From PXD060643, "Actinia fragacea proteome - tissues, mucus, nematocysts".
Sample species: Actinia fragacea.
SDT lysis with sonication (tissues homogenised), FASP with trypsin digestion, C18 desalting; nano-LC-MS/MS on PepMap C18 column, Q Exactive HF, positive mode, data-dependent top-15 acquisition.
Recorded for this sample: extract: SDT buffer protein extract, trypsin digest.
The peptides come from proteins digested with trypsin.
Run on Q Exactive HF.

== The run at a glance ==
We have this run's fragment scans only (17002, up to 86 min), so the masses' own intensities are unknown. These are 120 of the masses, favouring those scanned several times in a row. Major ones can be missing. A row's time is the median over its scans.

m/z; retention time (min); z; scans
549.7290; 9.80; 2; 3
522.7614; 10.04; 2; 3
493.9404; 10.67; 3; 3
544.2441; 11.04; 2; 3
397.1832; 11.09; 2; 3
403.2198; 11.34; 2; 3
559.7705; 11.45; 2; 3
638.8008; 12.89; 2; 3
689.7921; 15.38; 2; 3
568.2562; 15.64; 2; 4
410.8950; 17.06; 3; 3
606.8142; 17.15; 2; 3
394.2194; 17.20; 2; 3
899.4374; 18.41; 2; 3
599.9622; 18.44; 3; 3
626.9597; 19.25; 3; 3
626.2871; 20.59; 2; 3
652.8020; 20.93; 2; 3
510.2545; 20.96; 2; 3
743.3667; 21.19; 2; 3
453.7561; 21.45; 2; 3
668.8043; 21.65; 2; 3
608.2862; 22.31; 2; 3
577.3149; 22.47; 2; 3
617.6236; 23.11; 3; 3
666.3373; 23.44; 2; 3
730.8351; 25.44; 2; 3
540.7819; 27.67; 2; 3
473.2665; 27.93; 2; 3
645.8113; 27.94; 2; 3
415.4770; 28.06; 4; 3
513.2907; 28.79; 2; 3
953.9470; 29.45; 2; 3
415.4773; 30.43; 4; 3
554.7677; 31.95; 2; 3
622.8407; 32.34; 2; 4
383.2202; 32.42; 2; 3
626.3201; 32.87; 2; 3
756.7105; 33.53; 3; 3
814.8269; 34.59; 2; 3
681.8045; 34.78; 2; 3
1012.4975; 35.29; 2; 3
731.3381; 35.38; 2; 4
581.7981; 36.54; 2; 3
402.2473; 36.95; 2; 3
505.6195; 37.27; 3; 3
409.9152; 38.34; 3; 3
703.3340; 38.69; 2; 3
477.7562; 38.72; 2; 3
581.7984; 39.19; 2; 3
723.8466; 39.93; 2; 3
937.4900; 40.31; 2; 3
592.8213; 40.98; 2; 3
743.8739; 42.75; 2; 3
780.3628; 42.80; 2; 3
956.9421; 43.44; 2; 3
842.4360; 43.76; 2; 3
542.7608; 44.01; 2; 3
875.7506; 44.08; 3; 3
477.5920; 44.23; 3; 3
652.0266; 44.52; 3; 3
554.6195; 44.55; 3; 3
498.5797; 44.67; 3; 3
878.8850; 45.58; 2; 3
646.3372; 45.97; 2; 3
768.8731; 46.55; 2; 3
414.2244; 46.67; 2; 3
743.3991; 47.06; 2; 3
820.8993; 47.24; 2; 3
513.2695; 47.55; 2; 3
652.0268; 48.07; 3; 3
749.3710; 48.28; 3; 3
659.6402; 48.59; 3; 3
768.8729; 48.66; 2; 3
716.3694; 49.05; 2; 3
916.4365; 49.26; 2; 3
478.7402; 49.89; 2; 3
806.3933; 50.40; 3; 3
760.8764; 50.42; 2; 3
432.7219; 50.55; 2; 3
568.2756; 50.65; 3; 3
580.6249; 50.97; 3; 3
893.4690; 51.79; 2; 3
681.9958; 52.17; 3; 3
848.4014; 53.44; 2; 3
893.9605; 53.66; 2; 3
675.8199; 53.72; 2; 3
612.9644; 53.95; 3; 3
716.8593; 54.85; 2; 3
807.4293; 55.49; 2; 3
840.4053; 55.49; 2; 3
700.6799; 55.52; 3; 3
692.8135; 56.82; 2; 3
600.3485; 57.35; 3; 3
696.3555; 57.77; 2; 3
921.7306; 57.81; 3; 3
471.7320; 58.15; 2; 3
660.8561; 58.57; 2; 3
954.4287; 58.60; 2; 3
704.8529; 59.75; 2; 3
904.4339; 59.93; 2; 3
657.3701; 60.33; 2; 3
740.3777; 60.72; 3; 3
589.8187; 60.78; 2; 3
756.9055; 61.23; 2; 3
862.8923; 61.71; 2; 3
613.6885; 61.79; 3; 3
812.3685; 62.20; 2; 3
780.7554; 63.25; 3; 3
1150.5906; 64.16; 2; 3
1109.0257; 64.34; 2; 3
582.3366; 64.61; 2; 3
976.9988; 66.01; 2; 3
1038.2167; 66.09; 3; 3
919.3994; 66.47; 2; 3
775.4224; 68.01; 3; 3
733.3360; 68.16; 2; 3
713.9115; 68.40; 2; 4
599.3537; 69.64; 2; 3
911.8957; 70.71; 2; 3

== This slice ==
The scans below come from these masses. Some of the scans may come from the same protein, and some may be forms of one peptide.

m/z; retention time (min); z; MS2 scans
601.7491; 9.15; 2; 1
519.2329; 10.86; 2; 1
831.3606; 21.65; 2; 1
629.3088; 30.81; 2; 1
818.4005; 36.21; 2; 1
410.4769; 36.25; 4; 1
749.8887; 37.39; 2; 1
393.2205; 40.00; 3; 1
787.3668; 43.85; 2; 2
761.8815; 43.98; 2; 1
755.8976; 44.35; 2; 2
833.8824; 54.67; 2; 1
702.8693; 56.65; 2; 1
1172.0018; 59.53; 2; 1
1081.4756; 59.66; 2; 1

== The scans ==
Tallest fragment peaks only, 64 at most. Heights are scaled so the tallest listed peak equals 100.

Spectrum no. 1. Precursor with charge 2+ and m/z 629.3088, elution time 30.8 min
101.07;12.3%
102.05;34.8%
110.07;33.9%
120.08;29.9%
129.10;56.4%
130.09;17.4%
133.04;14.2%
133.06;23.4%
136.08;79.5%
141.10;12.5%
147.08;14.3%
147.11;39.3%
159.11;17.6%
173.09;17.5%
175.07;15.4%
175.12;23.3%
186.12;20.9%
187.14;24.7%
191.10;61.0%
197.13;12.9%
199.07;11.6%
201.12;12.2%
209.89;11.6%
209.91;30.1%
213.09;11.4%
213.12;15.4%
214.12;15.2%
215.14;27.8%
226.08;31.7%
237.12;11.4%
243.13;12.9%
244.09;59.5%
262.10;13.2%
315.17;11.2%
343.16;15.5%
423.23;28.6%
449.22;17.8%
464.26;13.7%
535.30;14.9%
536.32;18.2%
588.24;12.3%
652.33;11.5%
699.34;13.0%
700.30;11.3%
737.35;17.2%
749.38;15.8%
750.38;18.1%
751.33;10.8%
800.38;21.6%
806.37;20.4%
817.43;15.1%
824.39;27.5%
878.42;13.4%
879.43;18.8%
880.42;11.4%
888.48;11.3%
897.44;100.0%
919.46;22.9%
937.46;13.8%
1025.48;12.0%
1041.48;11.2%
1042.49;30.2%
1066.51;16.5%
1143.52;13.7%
Sequences that fit:
#1 SSSVPTYNFQK | 99%
From: Anthrax toxin receptor 1-like (LOC116308319, A0A6P8JDL8, Actinia tenebrosa)
Fragment ions: 897.44 (y7), 136.08 (imm Y), 244.09 (b3-H2O), 129.10 (y1-H2O), 147.11 (y1), 120.08 (imm F), 800.38 (y6), 879.43 (y7-H2O), 449.22 (y7(2+)), 130.09 (y1-NH3), 1066.51 (y9-NH3), 343.16 (b4-H2O), 175.07 (b2), 147.08 (a2), 262.10 (b3), 699.34 (y5), 101.07 (imm Q), 880.42 (y7-NH3), 751.33 (int PTYNFQ)

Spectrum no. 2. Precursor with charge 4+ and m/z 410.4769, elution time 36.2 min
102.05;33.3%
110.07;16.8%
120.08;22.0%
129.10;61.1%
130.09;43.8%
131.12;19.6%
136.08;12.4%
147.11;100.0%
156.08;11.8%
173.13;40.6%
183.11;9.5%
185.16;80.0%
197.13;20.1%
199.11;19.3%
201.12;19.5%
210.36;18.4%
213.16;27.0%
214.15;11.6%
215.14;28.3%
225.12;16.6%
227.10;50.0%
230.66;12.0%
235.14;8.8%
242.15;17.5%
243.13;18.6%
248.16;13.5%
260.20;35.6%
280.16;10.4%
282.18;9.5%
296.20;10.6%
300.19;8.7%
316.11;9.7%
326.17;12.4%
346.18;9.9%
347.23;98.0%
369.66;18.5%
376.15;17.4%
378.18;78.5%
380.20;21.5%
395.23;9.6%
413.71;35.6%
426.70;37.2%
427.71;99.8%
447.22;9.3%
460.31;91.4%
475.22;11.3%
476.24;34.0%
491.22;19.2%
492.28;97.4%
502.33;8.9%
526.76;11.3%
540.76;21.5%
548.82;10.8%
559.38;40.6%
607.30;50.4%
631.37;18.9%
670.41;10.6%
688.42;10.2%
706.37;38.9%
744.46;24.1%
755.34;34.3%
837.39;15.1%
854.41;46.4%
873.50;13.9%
Sequences that fit:
#1 KNHPYDVPEVISLK | 99%
From: Protein CutA homolog (LOC116297729, A0A6P8I2X6, Actinia tenebrosa)
Fragment ions: 147.11 (y1), 427.71 (b7(2+)), 347.23 (y3), 460.31 (y4), 185.16 (int VI-CO), 378.18 (b6(2+)), 129.10 (y1-H2O), 227.10 (int PE), 854.41 (b7), 130.09 (y1-NH3), 173.13 (int IS-CO), 559.38 (y5), 260.20 (y2), 755.34 (b6), 476.24 (b8(2+)), 102.05 (imm E), 213.16 (int VI), 540.76 (b9(2+)), 380.20 (b3), 197.13 (int VP), 201.12 (int IS), 199.11 (int PE-CO), 369.66 (b6-NH3(2+)), 376.15 (int PYD), 110.07 (imm H), 837.39 (b7-NH3), 136.08 (imm Y), 326.17 (int VPE), 230.66 (y4(2+)), 475.22 (int PYDV), 670.41 (y6-H2O), 688.42 (y6), 282.18 (int VIS-H2O), 183.11 (int IS-H2O), 300.19 (int VIS)

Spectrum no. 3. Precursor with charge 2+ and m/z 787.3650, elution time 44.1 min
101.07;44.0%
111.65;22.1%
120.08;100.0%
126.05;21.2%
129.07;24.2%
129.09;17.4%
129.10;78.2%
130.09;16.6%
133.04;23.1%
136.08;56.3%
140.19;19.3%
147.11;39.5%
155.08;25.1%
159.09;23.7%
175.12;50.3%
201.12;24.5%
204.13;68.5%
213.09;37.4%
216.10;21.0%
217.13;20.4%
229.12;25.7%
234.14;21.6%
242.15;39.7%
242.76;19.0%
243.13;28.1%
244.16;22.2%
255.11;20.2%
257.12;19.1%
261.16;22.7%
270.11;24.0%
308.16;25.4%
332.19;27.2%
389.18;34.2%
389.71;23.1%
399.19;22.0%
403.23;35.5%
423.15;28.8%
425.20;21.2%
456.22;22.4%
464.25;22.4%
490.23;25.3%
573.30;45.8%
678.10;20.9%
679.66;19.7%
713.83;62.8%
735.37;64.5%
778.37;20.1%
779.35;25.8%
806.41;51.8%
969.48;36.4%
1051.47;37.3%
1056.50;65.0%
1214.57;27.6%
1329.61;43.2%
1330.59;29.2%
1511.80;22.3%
Sequences that fit:
#1 FPDGTSYAGQFAQGK | 99%
From: MORN repeat-containing protein 4-like (LOC116289962, A0A6P8HCG5, Actinia tenebrosa)
Fragment ions: 120.08 (imm F), 129.10 (y1-H2O), 204.13 (y2), 1056.50 (y10), 735.37 (y7), 713.83 (y14(2+)), 136.08 (imm Y), 806.41 (y8), 101.07 (imm Q), 1329.61 (y13), 147.11 (y1), 213.09 (int PD), 969.48 (y9), 403.23 (y4), 1214.57 (y12), 332.19 (y3), 129.07 (int AG), 270.11 (int PDG), 217.13 (a2), 257.12 (int AGQ), 130.09 (y1-NH3)

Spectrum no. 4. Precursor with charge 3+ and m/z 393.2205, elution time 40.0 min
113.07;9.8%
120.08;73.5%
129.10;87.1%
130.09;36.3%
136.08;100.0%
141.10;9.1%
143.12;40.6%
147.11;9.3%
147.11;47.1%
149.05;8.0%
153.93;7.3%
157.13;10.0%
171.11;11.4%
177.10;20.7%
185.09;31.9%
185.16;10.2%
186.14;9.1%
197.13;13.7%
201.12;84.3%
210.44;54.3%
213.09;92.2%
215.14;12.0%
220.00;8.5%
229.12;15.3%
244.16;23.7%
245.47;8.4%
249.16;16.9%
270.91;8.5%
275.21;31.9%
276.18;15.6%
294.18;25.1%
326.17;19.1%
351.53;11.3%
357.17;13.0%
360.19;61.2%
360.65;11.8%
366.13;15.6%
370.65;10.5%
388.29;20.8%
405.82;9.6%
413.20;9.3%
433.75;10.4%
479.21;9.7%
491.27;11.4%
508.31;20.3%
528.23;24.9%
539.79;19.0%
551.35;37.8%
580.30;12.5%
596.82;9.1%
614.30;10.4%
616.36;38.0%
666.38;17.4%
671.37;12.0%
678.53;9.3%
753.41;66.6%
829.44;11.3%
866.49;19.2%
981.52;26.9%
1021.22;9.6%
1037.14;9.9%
Sequences that fit:
#1 VPDISDYIKK | 99%
From: Protein CutA homolog (LOC116297729, A0A6P8I2X6, Actinia tenebrosa)
Fragment ions: 136.08 (imm Y), 129.10 (y1-H2O), 753.41 (y6), 360.19 (y9(3+)), 147.11 (y1), 551.35 (y4), 130.09 (y1-NH3), 275.21 (y2), 981.52 (y8), 528.23 (int PDISD), 388.29 (y3), 866.49 (y7), 326.17 (int PDI), 539.79 (y9(2+)), 666.38 (y5), 366.13 (int SDY), 276.18 (y4(2+)), 197.13 (b2), 491.27 (y8(2+)), 433.75 (y7(2+)), 479.21 (int ISDY), 413.20 (int PDIS)

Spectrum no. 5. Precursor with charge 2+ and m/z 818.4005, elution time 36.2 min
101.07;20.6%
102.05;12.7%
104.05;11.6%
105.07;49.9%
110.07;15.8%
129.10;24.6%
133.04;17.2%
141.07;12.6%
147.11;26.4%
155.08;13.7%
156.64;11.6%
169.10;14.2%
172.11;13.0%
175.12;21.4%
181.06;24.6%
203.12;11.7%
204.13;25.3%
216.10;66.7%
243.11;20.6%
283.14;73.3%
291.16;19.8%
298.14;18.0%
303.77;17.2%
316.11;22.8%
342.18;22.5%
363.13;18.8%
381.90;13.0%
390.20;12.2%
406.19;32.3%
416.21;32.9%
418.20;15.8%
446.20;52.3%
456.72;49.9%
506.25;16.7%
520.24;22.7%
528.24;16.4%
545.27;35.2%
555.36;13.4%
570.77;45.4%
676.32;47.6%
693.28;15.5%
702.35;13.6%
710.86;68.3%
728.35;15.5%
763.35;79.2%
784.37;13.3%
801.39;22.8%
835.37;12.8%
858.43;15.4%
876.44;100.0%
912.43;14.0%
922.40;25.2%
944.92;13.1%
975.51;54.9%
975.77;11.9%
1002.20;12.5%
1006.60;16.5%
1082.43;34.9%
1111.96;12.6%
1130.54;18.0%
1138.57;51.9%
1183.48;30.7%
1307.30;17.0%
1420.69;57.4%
Sequences that fit:
#1 SQPGQYVLSGVNN(deam)GSK | 98%
From: SHC-transforming protein 1-like (LOC116299283, A0A6P8I717, Actinia tenebrosa)
Fragment ions: 876.44 (y9), 763.35 (y8), 283.14 (int QPG), 710.86 (y14(2+)), 216.10 (b2), 1420.69 (y14), 975.51 (y10), 446.20 (int PGQY), 1138.57 (y11), 676.32 (y7), 545.27 (int PGQYV), 406.19 (y4), 147.11 (y1), 129.10 (y1-H2O), 520.24 (y5), 101.07 (imm Q), 291.16 (y3), 858.43 (y9-H2O)

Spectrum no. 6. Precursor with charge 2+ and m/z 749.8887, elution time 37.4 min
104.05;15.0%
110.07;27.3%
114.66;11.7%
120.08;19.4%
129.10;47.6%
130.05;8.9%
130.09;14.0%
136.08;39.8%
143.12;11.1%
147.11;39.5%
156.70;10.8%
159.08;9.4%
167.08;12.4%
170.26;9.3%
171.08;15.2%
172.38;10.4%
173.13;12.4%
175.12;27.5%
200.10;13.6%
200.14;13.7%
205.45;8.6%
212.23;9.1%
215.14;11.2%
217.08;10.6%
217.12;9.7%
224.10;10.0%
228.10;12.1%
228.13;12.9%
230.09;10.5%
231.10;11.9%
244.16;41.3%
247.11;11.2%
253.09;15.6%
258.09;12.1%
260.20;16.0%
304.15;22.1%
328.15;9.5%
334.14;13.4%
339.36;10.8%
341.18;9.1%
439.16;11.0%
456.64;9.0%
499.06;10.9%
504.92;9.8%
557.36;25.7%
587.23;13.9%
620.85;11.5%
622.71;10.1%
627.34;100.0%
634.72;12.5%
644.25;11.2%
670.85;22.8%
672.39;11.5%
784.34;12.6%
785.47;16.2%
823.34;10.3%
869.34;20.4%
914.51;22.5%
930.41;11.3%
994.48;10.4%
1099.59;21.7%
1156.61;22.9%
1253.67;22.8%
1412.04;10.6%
Sequences that fit:
#1 ASSPGGQELDSPIIK | 99%
From: Pumilio homolog 2-like (LOC116301530, A0A6P8IIG6, Actinia tenebrosa)
Fragment ions: 627.34 (y12(2+)), 129.10 (y1-H2O), 147.11 (y1), 557.36 (y5), 1156.61 (y11), 670.85 (y13(2+)), 1253.67 (y12), 914.51 (y8), 1099.59 (y10), 785.47 (y7), 260.20 (y2), 130.09 (y1-NH3), 228.10 (b3-H2O), 672.39 (y6), 159.08 (b2)

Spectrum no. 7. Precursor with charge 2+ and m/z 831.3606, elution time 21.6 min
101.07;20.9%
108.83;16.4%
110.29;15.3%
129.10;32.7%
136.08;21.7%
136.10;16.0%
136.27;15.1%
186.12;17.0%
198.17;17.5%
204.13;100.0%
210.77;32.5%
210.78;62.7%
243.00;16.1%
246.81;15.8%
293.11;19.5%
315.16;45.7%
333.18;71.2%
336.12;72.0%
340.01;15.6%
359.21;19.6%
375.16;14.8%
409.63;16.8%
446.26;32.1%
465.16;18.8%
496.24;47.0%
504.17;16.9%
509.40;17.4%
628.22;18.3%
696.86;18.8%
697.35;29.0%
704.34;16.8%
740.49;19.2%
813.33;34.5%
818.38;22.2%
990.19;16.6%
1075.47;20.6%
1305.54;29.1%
Sequences that fit:
#1 IDQDDEQNEELEGK | 99%
From: Pumilio homolog 2-like (LOC116301530, A0A6P8IIG6, Actinia tenebrosa)
Fragment ions: 204.13 (y2), 333.18 (y3), 315.16 (y3-H2O), 129.10 (y1-H2O), 446.26 (y4), 1305.54 (y11), 818.38 (y7), 101.07 (imm Q), 186.12 (y2-H2O), 704.34 (y6)

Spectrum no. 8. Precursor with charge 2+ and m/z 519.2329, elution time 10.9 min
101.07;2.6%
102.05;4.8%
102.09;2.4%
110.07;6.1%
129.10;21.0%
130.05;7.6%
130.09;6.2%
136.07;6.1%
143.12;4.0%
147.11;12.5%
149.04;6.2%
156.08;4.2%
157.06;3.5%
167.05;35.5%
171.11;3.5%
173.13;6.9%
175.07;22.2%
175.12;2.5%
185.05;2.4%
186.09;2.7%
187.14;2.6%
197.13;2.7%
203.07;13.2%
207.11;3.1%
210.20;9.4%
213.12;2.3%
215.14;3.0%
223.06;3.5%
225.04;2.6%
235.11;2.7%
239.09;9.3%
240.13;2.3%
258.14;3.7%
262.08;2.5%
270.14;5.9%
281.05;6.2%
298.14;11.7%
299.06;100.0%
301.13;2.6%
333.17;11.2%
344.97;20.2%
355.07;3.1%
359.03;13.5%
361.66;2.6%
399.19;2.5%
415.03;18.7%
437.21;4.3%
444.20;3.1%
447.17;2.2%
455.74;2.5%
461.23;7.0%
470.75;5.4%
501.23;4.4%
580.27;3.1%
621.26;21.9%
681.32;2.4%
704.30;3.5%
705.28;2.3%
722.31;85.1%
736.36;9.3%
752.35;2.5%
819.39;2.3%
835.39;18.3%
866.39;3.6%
Sequences that fit:
#1 DSITC(cam)QGEK | 99%
From: Collagen alpha-1(XV) chain-like (LOC116299675, A0A6P8IAL6, Actinia tenebrosa)
Fragment ions: 722.31 (y6), 175.07 (a2), 621.26 (y5), 129.10 (y1-H2O), 835.39 (y7), 203.07 (b2), 147.11 (y1), 298.14 (b3-H2O), 333.17 (y3), 461.23 (y4), 130.09 (y1-NH3), 102.05 (imm E), 258.14 (y2-H2O), 704.30 (y6-H2O), 444.20 (y4-NH3), 101.07 (imm Q), 361.66 (y6(2+)), 399.19 (b4-H2O), 185.05 (b2-H2O), 705.28 (b6), 447.17 (int TC(cam)QG)

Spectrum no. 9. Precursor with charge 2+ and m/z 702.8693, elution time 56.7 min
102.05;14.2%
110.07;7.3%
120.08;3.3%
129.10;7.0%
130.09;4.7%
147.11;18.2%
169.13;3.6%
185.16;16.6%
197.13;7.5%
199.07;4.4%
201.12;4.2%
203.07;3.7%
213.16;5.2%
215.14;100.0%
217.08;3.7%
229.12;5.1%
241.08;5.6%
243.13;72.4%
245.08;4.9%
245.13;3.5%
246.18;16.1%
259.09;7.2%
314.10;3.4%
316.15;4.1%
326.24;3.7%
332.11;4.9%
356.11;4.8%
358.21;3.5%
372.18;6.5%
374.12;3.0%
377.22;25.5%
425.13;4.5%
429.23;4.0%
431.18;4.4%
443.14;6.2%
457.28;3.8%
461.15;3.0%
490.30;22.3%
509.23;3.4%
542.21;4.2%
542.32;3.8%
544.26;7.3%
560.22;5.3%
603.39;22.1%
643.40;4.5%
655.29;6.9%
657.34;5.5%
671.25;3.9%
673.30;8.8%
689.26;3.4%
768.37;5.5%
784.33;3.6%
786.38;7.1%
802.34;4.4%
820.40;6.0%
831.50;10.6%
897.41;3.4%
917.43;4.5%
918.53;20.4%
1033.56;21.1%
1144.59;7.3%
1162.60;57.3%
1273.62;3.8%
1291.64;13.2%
Sequences that fit:
#1 LEEDSEVLLMVK | 99%
From: Protein CutA homolog (LOC116297729, A0A6P8I2X6, Actinia tenebrosa)
Fragment ions: 215.14 (a2), 243.13 (b2), 1162.60 (y10), 377.22 (y3), 490.30 (y4), 603.39 (y5), 1033.56 (y9), 918.53 (y8), 147.11 (y1), 185.16 (int VL-CO), 246.18 (y2), 102.05 (imm E), 1291.64 (y11), 831.50 (y7), 1144.59 (y10-H2O), 259.09 (int EE), 129.10 (y1-H2O), 372.18 (b3), 241.08 (int EE-H2O), 213.16 (int VL), 229.12 (int EV), 245.08 (int ED), 332.11 (int EDS), 356.11 (int EED-H2O), 130.09 (y1-NH3), 802.34 (b7), 431.18 (int DSEV), 199.07 (int SE-H2O), 201.12 (int EV-CO), 316.15 (int SEV), 429.23 (int SEVL), 457.28 (int VLLM), 1273.62 (y11-H2O), 203.07 (int DS), 326.24 (int VLL), 217.08 (int SE), 784.33 (b7-H2O), 245.13 (int LM), 358.21 (int LLM), 897.41 (b8-H2O), 314.10 (int EDS-H2O), 374.12 (int EED), 461.15 (int EEDS)

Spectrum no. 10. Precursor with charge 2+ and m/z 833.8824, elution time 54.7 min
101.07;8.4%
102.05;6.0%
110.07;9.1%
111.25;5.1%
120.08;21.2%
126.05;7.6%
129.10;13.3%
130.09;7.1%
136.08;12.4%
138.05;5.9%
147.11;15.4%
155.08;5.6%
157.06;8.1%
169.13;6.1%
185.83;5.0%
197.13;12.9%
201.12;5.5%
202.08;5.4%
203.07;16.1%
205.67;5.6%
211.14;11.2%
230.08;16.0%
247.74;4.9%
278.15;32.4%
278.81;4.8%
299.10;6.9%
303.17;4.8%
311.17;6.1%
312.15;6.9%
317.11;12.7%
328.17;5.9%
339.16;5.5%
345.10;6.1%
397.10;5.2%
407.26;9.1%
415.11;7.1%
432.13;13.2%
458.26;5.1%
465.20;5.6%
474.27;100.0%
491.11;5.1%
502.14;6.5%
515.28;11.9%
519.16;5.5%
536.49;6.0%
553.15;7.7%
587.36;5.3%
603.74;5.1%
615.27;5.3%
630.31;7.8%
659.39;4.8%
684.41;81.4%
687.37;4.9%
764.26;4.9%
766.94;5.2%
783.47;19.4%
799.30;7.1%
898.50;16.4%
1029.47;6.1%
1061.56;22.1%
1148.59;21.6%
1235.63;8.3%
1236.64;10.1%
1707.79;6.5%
Sequences that fit:
#1 SDNDSSYDVPLPVMK | 99%
From: E3 ubiquitin-protein ligase CBL (LOC116301578, A0A6P8IIG0, Actinia tenebrosa)
Fragment ions: 474.27 (y4), 684.41 (y6), 278.15 (y2), 1061.56 (y9), 1148.59 (y10), 783.47 (y7), 898.50 (y8), 203.07 (b2), 230.08 (int DN), 147.11 (y1), 129.10 (y1-H2O), 432.13 (b4), 197.13 (int VP), 317.11 (b3), 136.08 (imm Y), 211.14 (int PL), 1236.64 (y11 isotope), 407.26 (int VPLP), 1235.63 (y11), 415.11 (b4-NH3), 130.09 (y1-NH3), 299.10 (b3-H2O), 312.15 (int DVP), 502.14 (b5-NH3), 169.13 (int VP-CO), 345.10 (int DND), 328.17 (int PVM), 465.20 (int SYDV), 519.16 (b5), 202.08 (int DN-CO), 587.36 (y5)

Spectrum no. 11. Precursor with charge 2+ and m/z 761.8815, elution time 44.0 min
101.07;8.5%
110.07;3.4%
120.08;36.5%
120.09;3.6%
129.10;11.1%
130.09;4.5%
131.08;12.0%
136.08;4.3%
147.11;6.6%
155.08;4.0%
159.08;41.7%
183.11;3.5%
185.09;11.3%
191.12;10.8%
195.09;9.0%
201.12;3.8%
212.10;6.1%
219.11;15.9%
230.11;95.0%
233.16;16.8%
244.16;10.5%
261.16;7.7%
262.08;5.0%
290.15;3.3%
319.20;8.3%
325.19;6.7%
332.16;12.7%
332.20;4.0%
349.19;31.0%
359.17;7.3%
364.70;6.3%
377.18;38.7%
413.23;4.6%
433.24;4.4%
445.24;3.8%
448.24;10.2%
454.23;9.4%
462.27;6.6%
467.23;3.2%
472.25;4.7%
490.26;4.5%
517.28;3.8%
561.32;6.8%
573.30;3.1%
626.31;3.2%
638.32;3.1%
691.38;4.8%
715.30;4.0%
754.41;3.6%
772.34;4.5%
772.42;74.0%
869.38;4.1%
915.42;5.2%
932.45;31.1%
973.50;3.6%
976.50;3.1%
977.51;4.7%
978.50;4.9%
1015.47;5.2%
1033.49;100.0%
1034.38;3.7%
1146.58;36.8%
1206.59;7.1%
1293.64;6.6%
Sequences that fit:
#1 SAAFITC(cam)PNLETAK | 99%
From: Protein CutA homolog (LOC116297729, A0A6P8I2X6, Actinia tenebrosa)
Fragment ions: 1033.49 (y9), 230.11 (b3), 772.42 (y7), 159.08 (b2), 377.18 (b4), 1146.58 (y10), 120.08 (imm F), 932.45 (y8), 349.19 (a4), 233.16 (int FI-CO), 219.11 (int AF), 131.08 (a2), 129.10 (y1-H2O), 191.12 (int AF-CO), 448.24 (y4), 454.23 (int PNLE), 319.20 (y3), 261.16 (int FI), 359.17 (b4-H2O), 561.32 (y5), 325.19 (int PNL), 462.27 (a5), 147.11 (y1), 1293.64 (y11), 212.10 (b3-H2O), 915.42 (y8-NH3), 1015.47 (y9-H2O), 262.08 (int TC(cam)), 472.25 (b5-H2O), 130.09 (y1-NH3), 490.26 (b5), 433.24 (int AFIT), 332.20 (int AFI), 201.12 (y2-NH3), 754.41 (y7-H2O), 290.15 (int AAF), 626.31 (int PNLETA), 638.32 (y11-H2O(2+)), 573.30 (b6-H2O)

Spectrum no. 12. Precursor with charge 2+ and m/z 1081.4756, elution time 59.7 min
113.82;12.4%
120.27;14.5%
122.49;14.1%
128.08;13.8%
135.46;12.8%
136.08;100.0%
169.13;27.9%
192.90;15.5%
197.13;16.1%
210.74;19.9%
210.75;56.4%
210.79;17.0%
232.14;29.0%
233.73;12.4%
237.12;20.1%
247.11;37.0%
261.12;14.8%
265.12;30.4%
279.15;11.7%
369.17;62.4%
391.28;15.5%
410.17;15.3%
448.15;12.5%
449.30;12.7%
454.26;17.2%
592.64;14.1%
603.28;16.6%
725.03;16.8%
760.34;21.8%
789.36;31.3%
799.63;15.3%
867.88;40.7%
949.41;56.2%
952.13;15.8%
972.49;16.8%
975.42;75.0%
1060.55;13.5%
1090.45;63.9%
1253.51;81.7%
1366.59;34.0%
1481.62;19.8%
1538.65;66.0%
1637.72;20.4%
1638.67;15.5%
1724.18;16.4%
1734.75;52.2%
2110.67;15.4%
Sequences that fit:
#1 YTYPVGDIYDGEWNQEGR | 99%
From: MORN repeat-containing protein 4-like (LOC116289962, A0A6P8HCG5, Actinia tenebrosa)
Fragment ions: 136.08 (imm Y), 1253.51 (y10), 975.42 (y8), 1538.65 (y13), 1090.45 (y9), 369.17 (int PVGD), 949.41 (y16(2+)), 1734.75 (y15), 867.88 (y15(2+)), 247.11 (b2-H2O), 1366.59 (y11), 789.36 (y6), 265.12 (b2), 232.14 (y2), 169.13 (int PV-CO), 1637.72 (y14), 237.12 (a2), 1481.62 (y12), 603.28 (y5), 197.13 (int PV), 410.17 (b3-H2O), 261.12 (int YP)

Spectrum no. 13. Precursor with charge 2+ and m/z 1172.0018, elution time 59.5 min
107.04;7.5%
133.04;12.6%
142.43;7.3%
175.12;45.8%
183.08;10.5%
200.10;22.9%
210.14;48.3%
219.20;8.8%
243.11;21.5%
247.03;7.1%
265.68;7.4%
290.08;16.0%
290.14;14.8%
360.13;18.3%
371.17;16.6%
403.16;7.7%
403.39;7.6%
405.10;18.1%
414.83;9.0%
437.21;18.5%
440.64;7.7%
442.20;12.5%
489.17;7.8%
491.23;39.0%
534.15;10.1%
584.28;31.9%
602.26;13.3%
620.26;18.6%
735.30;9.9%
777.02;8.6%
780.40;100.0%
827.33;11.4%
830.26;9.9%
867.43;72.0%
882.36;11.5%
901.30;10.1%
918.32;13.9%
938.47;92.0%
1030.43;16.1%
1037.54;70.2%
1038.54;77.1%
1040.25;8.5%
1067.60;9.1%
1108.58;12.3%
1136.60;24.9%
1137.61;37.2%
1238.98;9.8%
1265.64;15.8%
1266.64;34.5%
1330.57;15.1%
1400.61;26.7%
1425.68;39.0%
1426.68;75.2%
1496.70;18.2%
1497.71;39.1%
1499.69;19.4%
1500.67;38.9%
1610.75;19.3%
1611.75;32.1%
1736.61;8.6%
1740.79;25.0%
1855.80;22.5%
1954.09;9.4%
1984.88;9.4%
Sequences that fit:
#1 AQC(cam)EDENAC(cam)EVVASPVFFDR | 99%
From: Collagen alpha-1(XV) chain-like (LOC116299675, A0A6P8IAL6, Actinia tenebrosa)
Fragment ions: 780.40 (y6), 938.47 (y8), 1038.54 (y9 isotope), 867.43 (y7), 1037.54 (y9), 175.12 (y1), 1425.68 (y12), 1611.75 (y14 isotope), 584.28 (y4), 1136.60 (y10), 200.10 (b2), 1610.75 (y14), 437.21 (y3), 360.13 (b3), 1496.70 (y13), 405.10 (int C(cam)ED), 290.08 (int C(cam)E), 1265.64 (y11), 290.14 (y2), 918.32 (b8), 133.04 (imm C(cam)), 183.08 (b2-NH3), 901.30 (b8-NH3), 534.15 (int C(cam)EDE), 830.26 (b7-NH3), 489.17 (b4)

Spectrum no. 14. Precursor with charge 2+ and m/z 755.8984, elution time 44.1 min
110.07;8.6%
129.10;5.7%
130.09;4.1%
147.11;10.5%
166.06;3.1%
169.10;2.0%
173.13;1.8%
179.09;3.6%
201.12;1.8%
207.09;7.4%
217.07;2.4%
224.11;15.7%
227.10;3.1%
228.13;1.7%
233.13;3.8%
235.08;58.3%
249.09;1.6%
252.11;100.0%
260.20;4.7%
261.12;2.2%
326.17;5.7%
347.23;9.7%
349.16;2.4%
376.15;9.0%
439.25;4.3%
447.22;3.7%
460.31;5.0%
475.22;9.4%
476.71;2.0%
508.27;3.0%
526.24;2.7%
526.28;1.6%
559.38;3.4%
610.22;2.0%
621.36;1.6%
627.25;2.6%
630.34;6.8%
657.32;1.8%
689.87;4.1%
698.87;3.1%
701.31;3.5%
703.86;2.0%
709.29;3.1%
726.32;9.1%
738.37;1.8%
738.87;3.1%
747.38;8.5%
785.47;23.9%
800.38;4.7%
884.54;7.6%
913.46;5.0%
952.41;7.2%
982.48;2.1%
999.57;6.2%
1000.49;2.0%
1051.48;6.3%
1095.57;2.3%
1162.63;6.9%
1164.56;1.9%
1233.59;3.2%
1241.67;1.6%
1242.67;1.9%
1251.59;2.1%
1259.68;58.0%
Relative to scan 2, this peptide measures about 128.10 Da lighter. The peaks in common include scan 2's y1, y2, y3, y4 and y5. Moved by the same mass, divided by the ion's charge: that scan's b3 to 252.11 (b2 here), b6 to 627.25 (b5 here), b7 to 726.32 (b6 here), b9(2+) to 476.71 (b8(2+) here).
Sequences that fit:
#1 NHPYDVPEVISLK | 99%
From: Protein CutA homolog (LOC116297729, A0A6P8I2X6, Actinia tenebrosa)
Fragment ions: 252.11 (b2), 235.08 (b2-NH3), 1259.68 (y11), 785.47 (y7), 224.11 (a2), 147.11 (y1), 347.23 (y3), 475.22 (int PYDV), 726.32 (b6), 376.15 (int PYD), 110.07 (imm H), 747.38 (precursor-NH3(2+)), 884.54 (y8), 952.41 (b8), 1162.63 (y10), 630.34 (y11(2+)), 1051.48 (b9), 999.57 (y9), 326.17 (int VPE), 129.10 (y1-H2O), 460.31 (y4), 260.20 (y2), 439.25 (int PEVI), 689.87 (y12-H2O(2+)), 130.09 (y1-NH3), 233.13 (int PY-CO), 701.31 (int PYDVPE), 559.38 (y5), 1233.59 (b11-H2O), 709.29 (b6-NH3), 698.87 (y12(2+)), 227.10 (int PE), 526.24 (b9(2+)), 627.25 (b5), 349.16 (b3), 261.12 (int PY), 1251.59 (b11), 610.22 (b5-NH3), 476.71 (b8(2+)), 1242.67 (y11-H2O isotope), 1164.56 (b10), 201.12 (int IS), 173.13 (int IS-CO), 526.28 (int PEVIS), 1241.67 (y11-H2O)

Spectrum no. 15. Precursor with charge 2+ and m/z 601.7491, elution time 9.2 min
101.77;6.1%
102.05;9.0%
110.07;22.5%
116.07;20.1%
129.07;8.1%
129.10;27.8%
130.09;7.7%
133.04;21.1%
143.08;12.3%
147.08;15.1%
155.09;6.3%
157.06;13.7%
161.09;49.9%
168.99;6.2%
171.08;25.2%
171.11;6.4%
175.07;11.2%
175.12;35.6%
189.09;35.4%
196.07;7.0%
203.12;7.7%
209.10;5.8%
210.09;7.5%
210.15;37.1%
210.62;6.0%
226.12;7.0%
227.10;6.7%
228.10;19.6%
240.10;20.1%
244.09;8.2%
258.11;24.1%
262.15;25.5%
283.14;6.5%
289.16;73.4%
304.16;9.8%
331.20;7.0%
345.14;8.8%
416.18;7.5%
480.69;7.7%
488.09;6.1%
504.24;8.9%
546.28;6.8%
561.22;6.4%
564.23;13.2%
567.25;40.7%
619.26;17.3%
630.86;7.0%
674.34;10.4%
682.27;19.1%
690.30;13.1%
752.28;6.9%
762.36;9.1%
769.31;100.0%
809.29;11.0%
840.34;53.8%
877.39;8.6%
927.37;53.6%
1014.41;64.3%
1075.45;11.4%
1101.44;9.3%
Sequences that fit:
#1 TSSSASDYDNR | 99%
From: SHC-transforming protein 1-like (LOC116299283, A0A6P8I717, Actinia tenebrosa)
Fragment ions: 769.31 (y6), 289.16 (y2), 1014.41 (y9), 840.34 (y7), 927.37 (y8), 161.09 (a2), 567.25 (y4), 175.12 (y1), 189.09 (b2), 171.08 (b2-H2O), 258.11 (b3-H2O), 682.27 (y5), 147.08 (int SS-CO), 157.06 (int SS-H2O), 175.07 (int SS), 1101.44 (y10), 345.14 (b4-H2O), 416.18 (b5-H2O), 752.28 (y6-NH3)

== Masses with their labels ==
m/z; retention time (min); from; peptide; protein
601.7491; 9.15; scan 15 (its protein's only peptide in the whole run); TSSSASDYDNR; SHC-transforming protein 1-like (A0A6P8I717) (rests on one peptide)
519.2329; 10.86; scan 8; DSITC(cam)QGEK; Collagen alpha-1(XV) chain-like (A0A6P8IAL6)
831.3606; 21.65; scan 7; IDQDDEQNEELEGK; Pumilio homolog 2-like (A0A6P8IIG6)
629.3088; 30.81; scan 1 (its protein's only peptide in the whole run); SSSVPTYNFQK; Anthrax toxin receptor 1-like (A0A6P8JDL8) (rests on one peptide)
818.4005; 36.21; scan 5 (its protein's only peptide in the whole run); SQPGQYVLSGVNN(deam)GSK; SHC-transforming protein 1-like (A0A6P8I717) (rests on one peptide)
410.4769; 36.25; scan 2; KNHPYDVPEVISLK; Protein CutA homolog (A0A6P8I2X6)
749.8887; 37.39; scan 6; ASSPGGQELDSPIIK; Pumilio homolog 2-like (A0A6P8IIG6)
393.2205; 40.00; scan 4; VPDISDYIKK; Protein CutA homolog (A0A6P8I2X6)
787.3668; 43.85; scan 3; FPDGTSYAGQFAQGK; MORN repeat-containing protein 4-like (A0A6P8HCG5)
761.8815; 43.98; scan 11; SAAFITC(cam)PNLETAK; Protein CutA homolog (A0A6P8I2X6)
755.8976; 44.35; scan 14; NHPYDVPEVISLK; Protein CutA homolog (A0A6P8I2X6)
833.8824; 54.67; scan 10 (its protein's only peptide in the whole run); SDNDSSYDVPLPVMK; E3 ubiquitin-protein ligase CBL (A0A6P8IIG0) (rests on one peptide)
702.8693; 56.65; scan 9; LEEDSEVLLMVK; Protein CutA homolog (A0A6P8I2X6)
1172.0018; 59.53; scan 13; AQC(cam)EDENAC(cam)EVVASPVFFDR; Collagen alpha-1(XV) chain-like (A0A6P8IAL6)
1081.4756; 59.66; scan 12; YTYPVGDIYDGEWNQEGR; MORN repeat-containing protein 4-like (A0A6P8HCG5)

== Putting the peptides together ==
- Scans 2, 4, 9, 11 and 14: 5 peptides of Protein CutA homolog (LOC116297729, A0A6P8I2X6, Actinia tenebrosa). These scans cover residues 34-47, 78-89 and 95-117 of its 139 residues.
- Scans 3 and 12: 2 peptides of MORN repeat-containing protein 4-like (LOC116289962, A0A6P8HCG5, Actinia tenebrosa). These scans cover residues 12-29 and 61-75 of its 166 residues.
- Scans 5 and 15: 2 peptides of SHC-transforming protein 1-like (LOC116299283, A0A6P8I717, Actinia tenebrosa). These scans cover residues 284-294 and 436-451 of its 503 residues.
- Scans 6 and 7: 2 peptides of Pumilio homolog 2-like (LOC116301530, A0A6P8IIG6, Actinia tenebrosa). These scans cover residues 90-103 and 216-230 of its 1155 residues.
- Scans 8 and 13: 2 peptides of Collagen alpha-1(XV) chain-like (LOC116299675, A0A6P8IAL6, Actinia tenebrosa). These scans cover residues 123-131 and 185-204 of its 231 residues.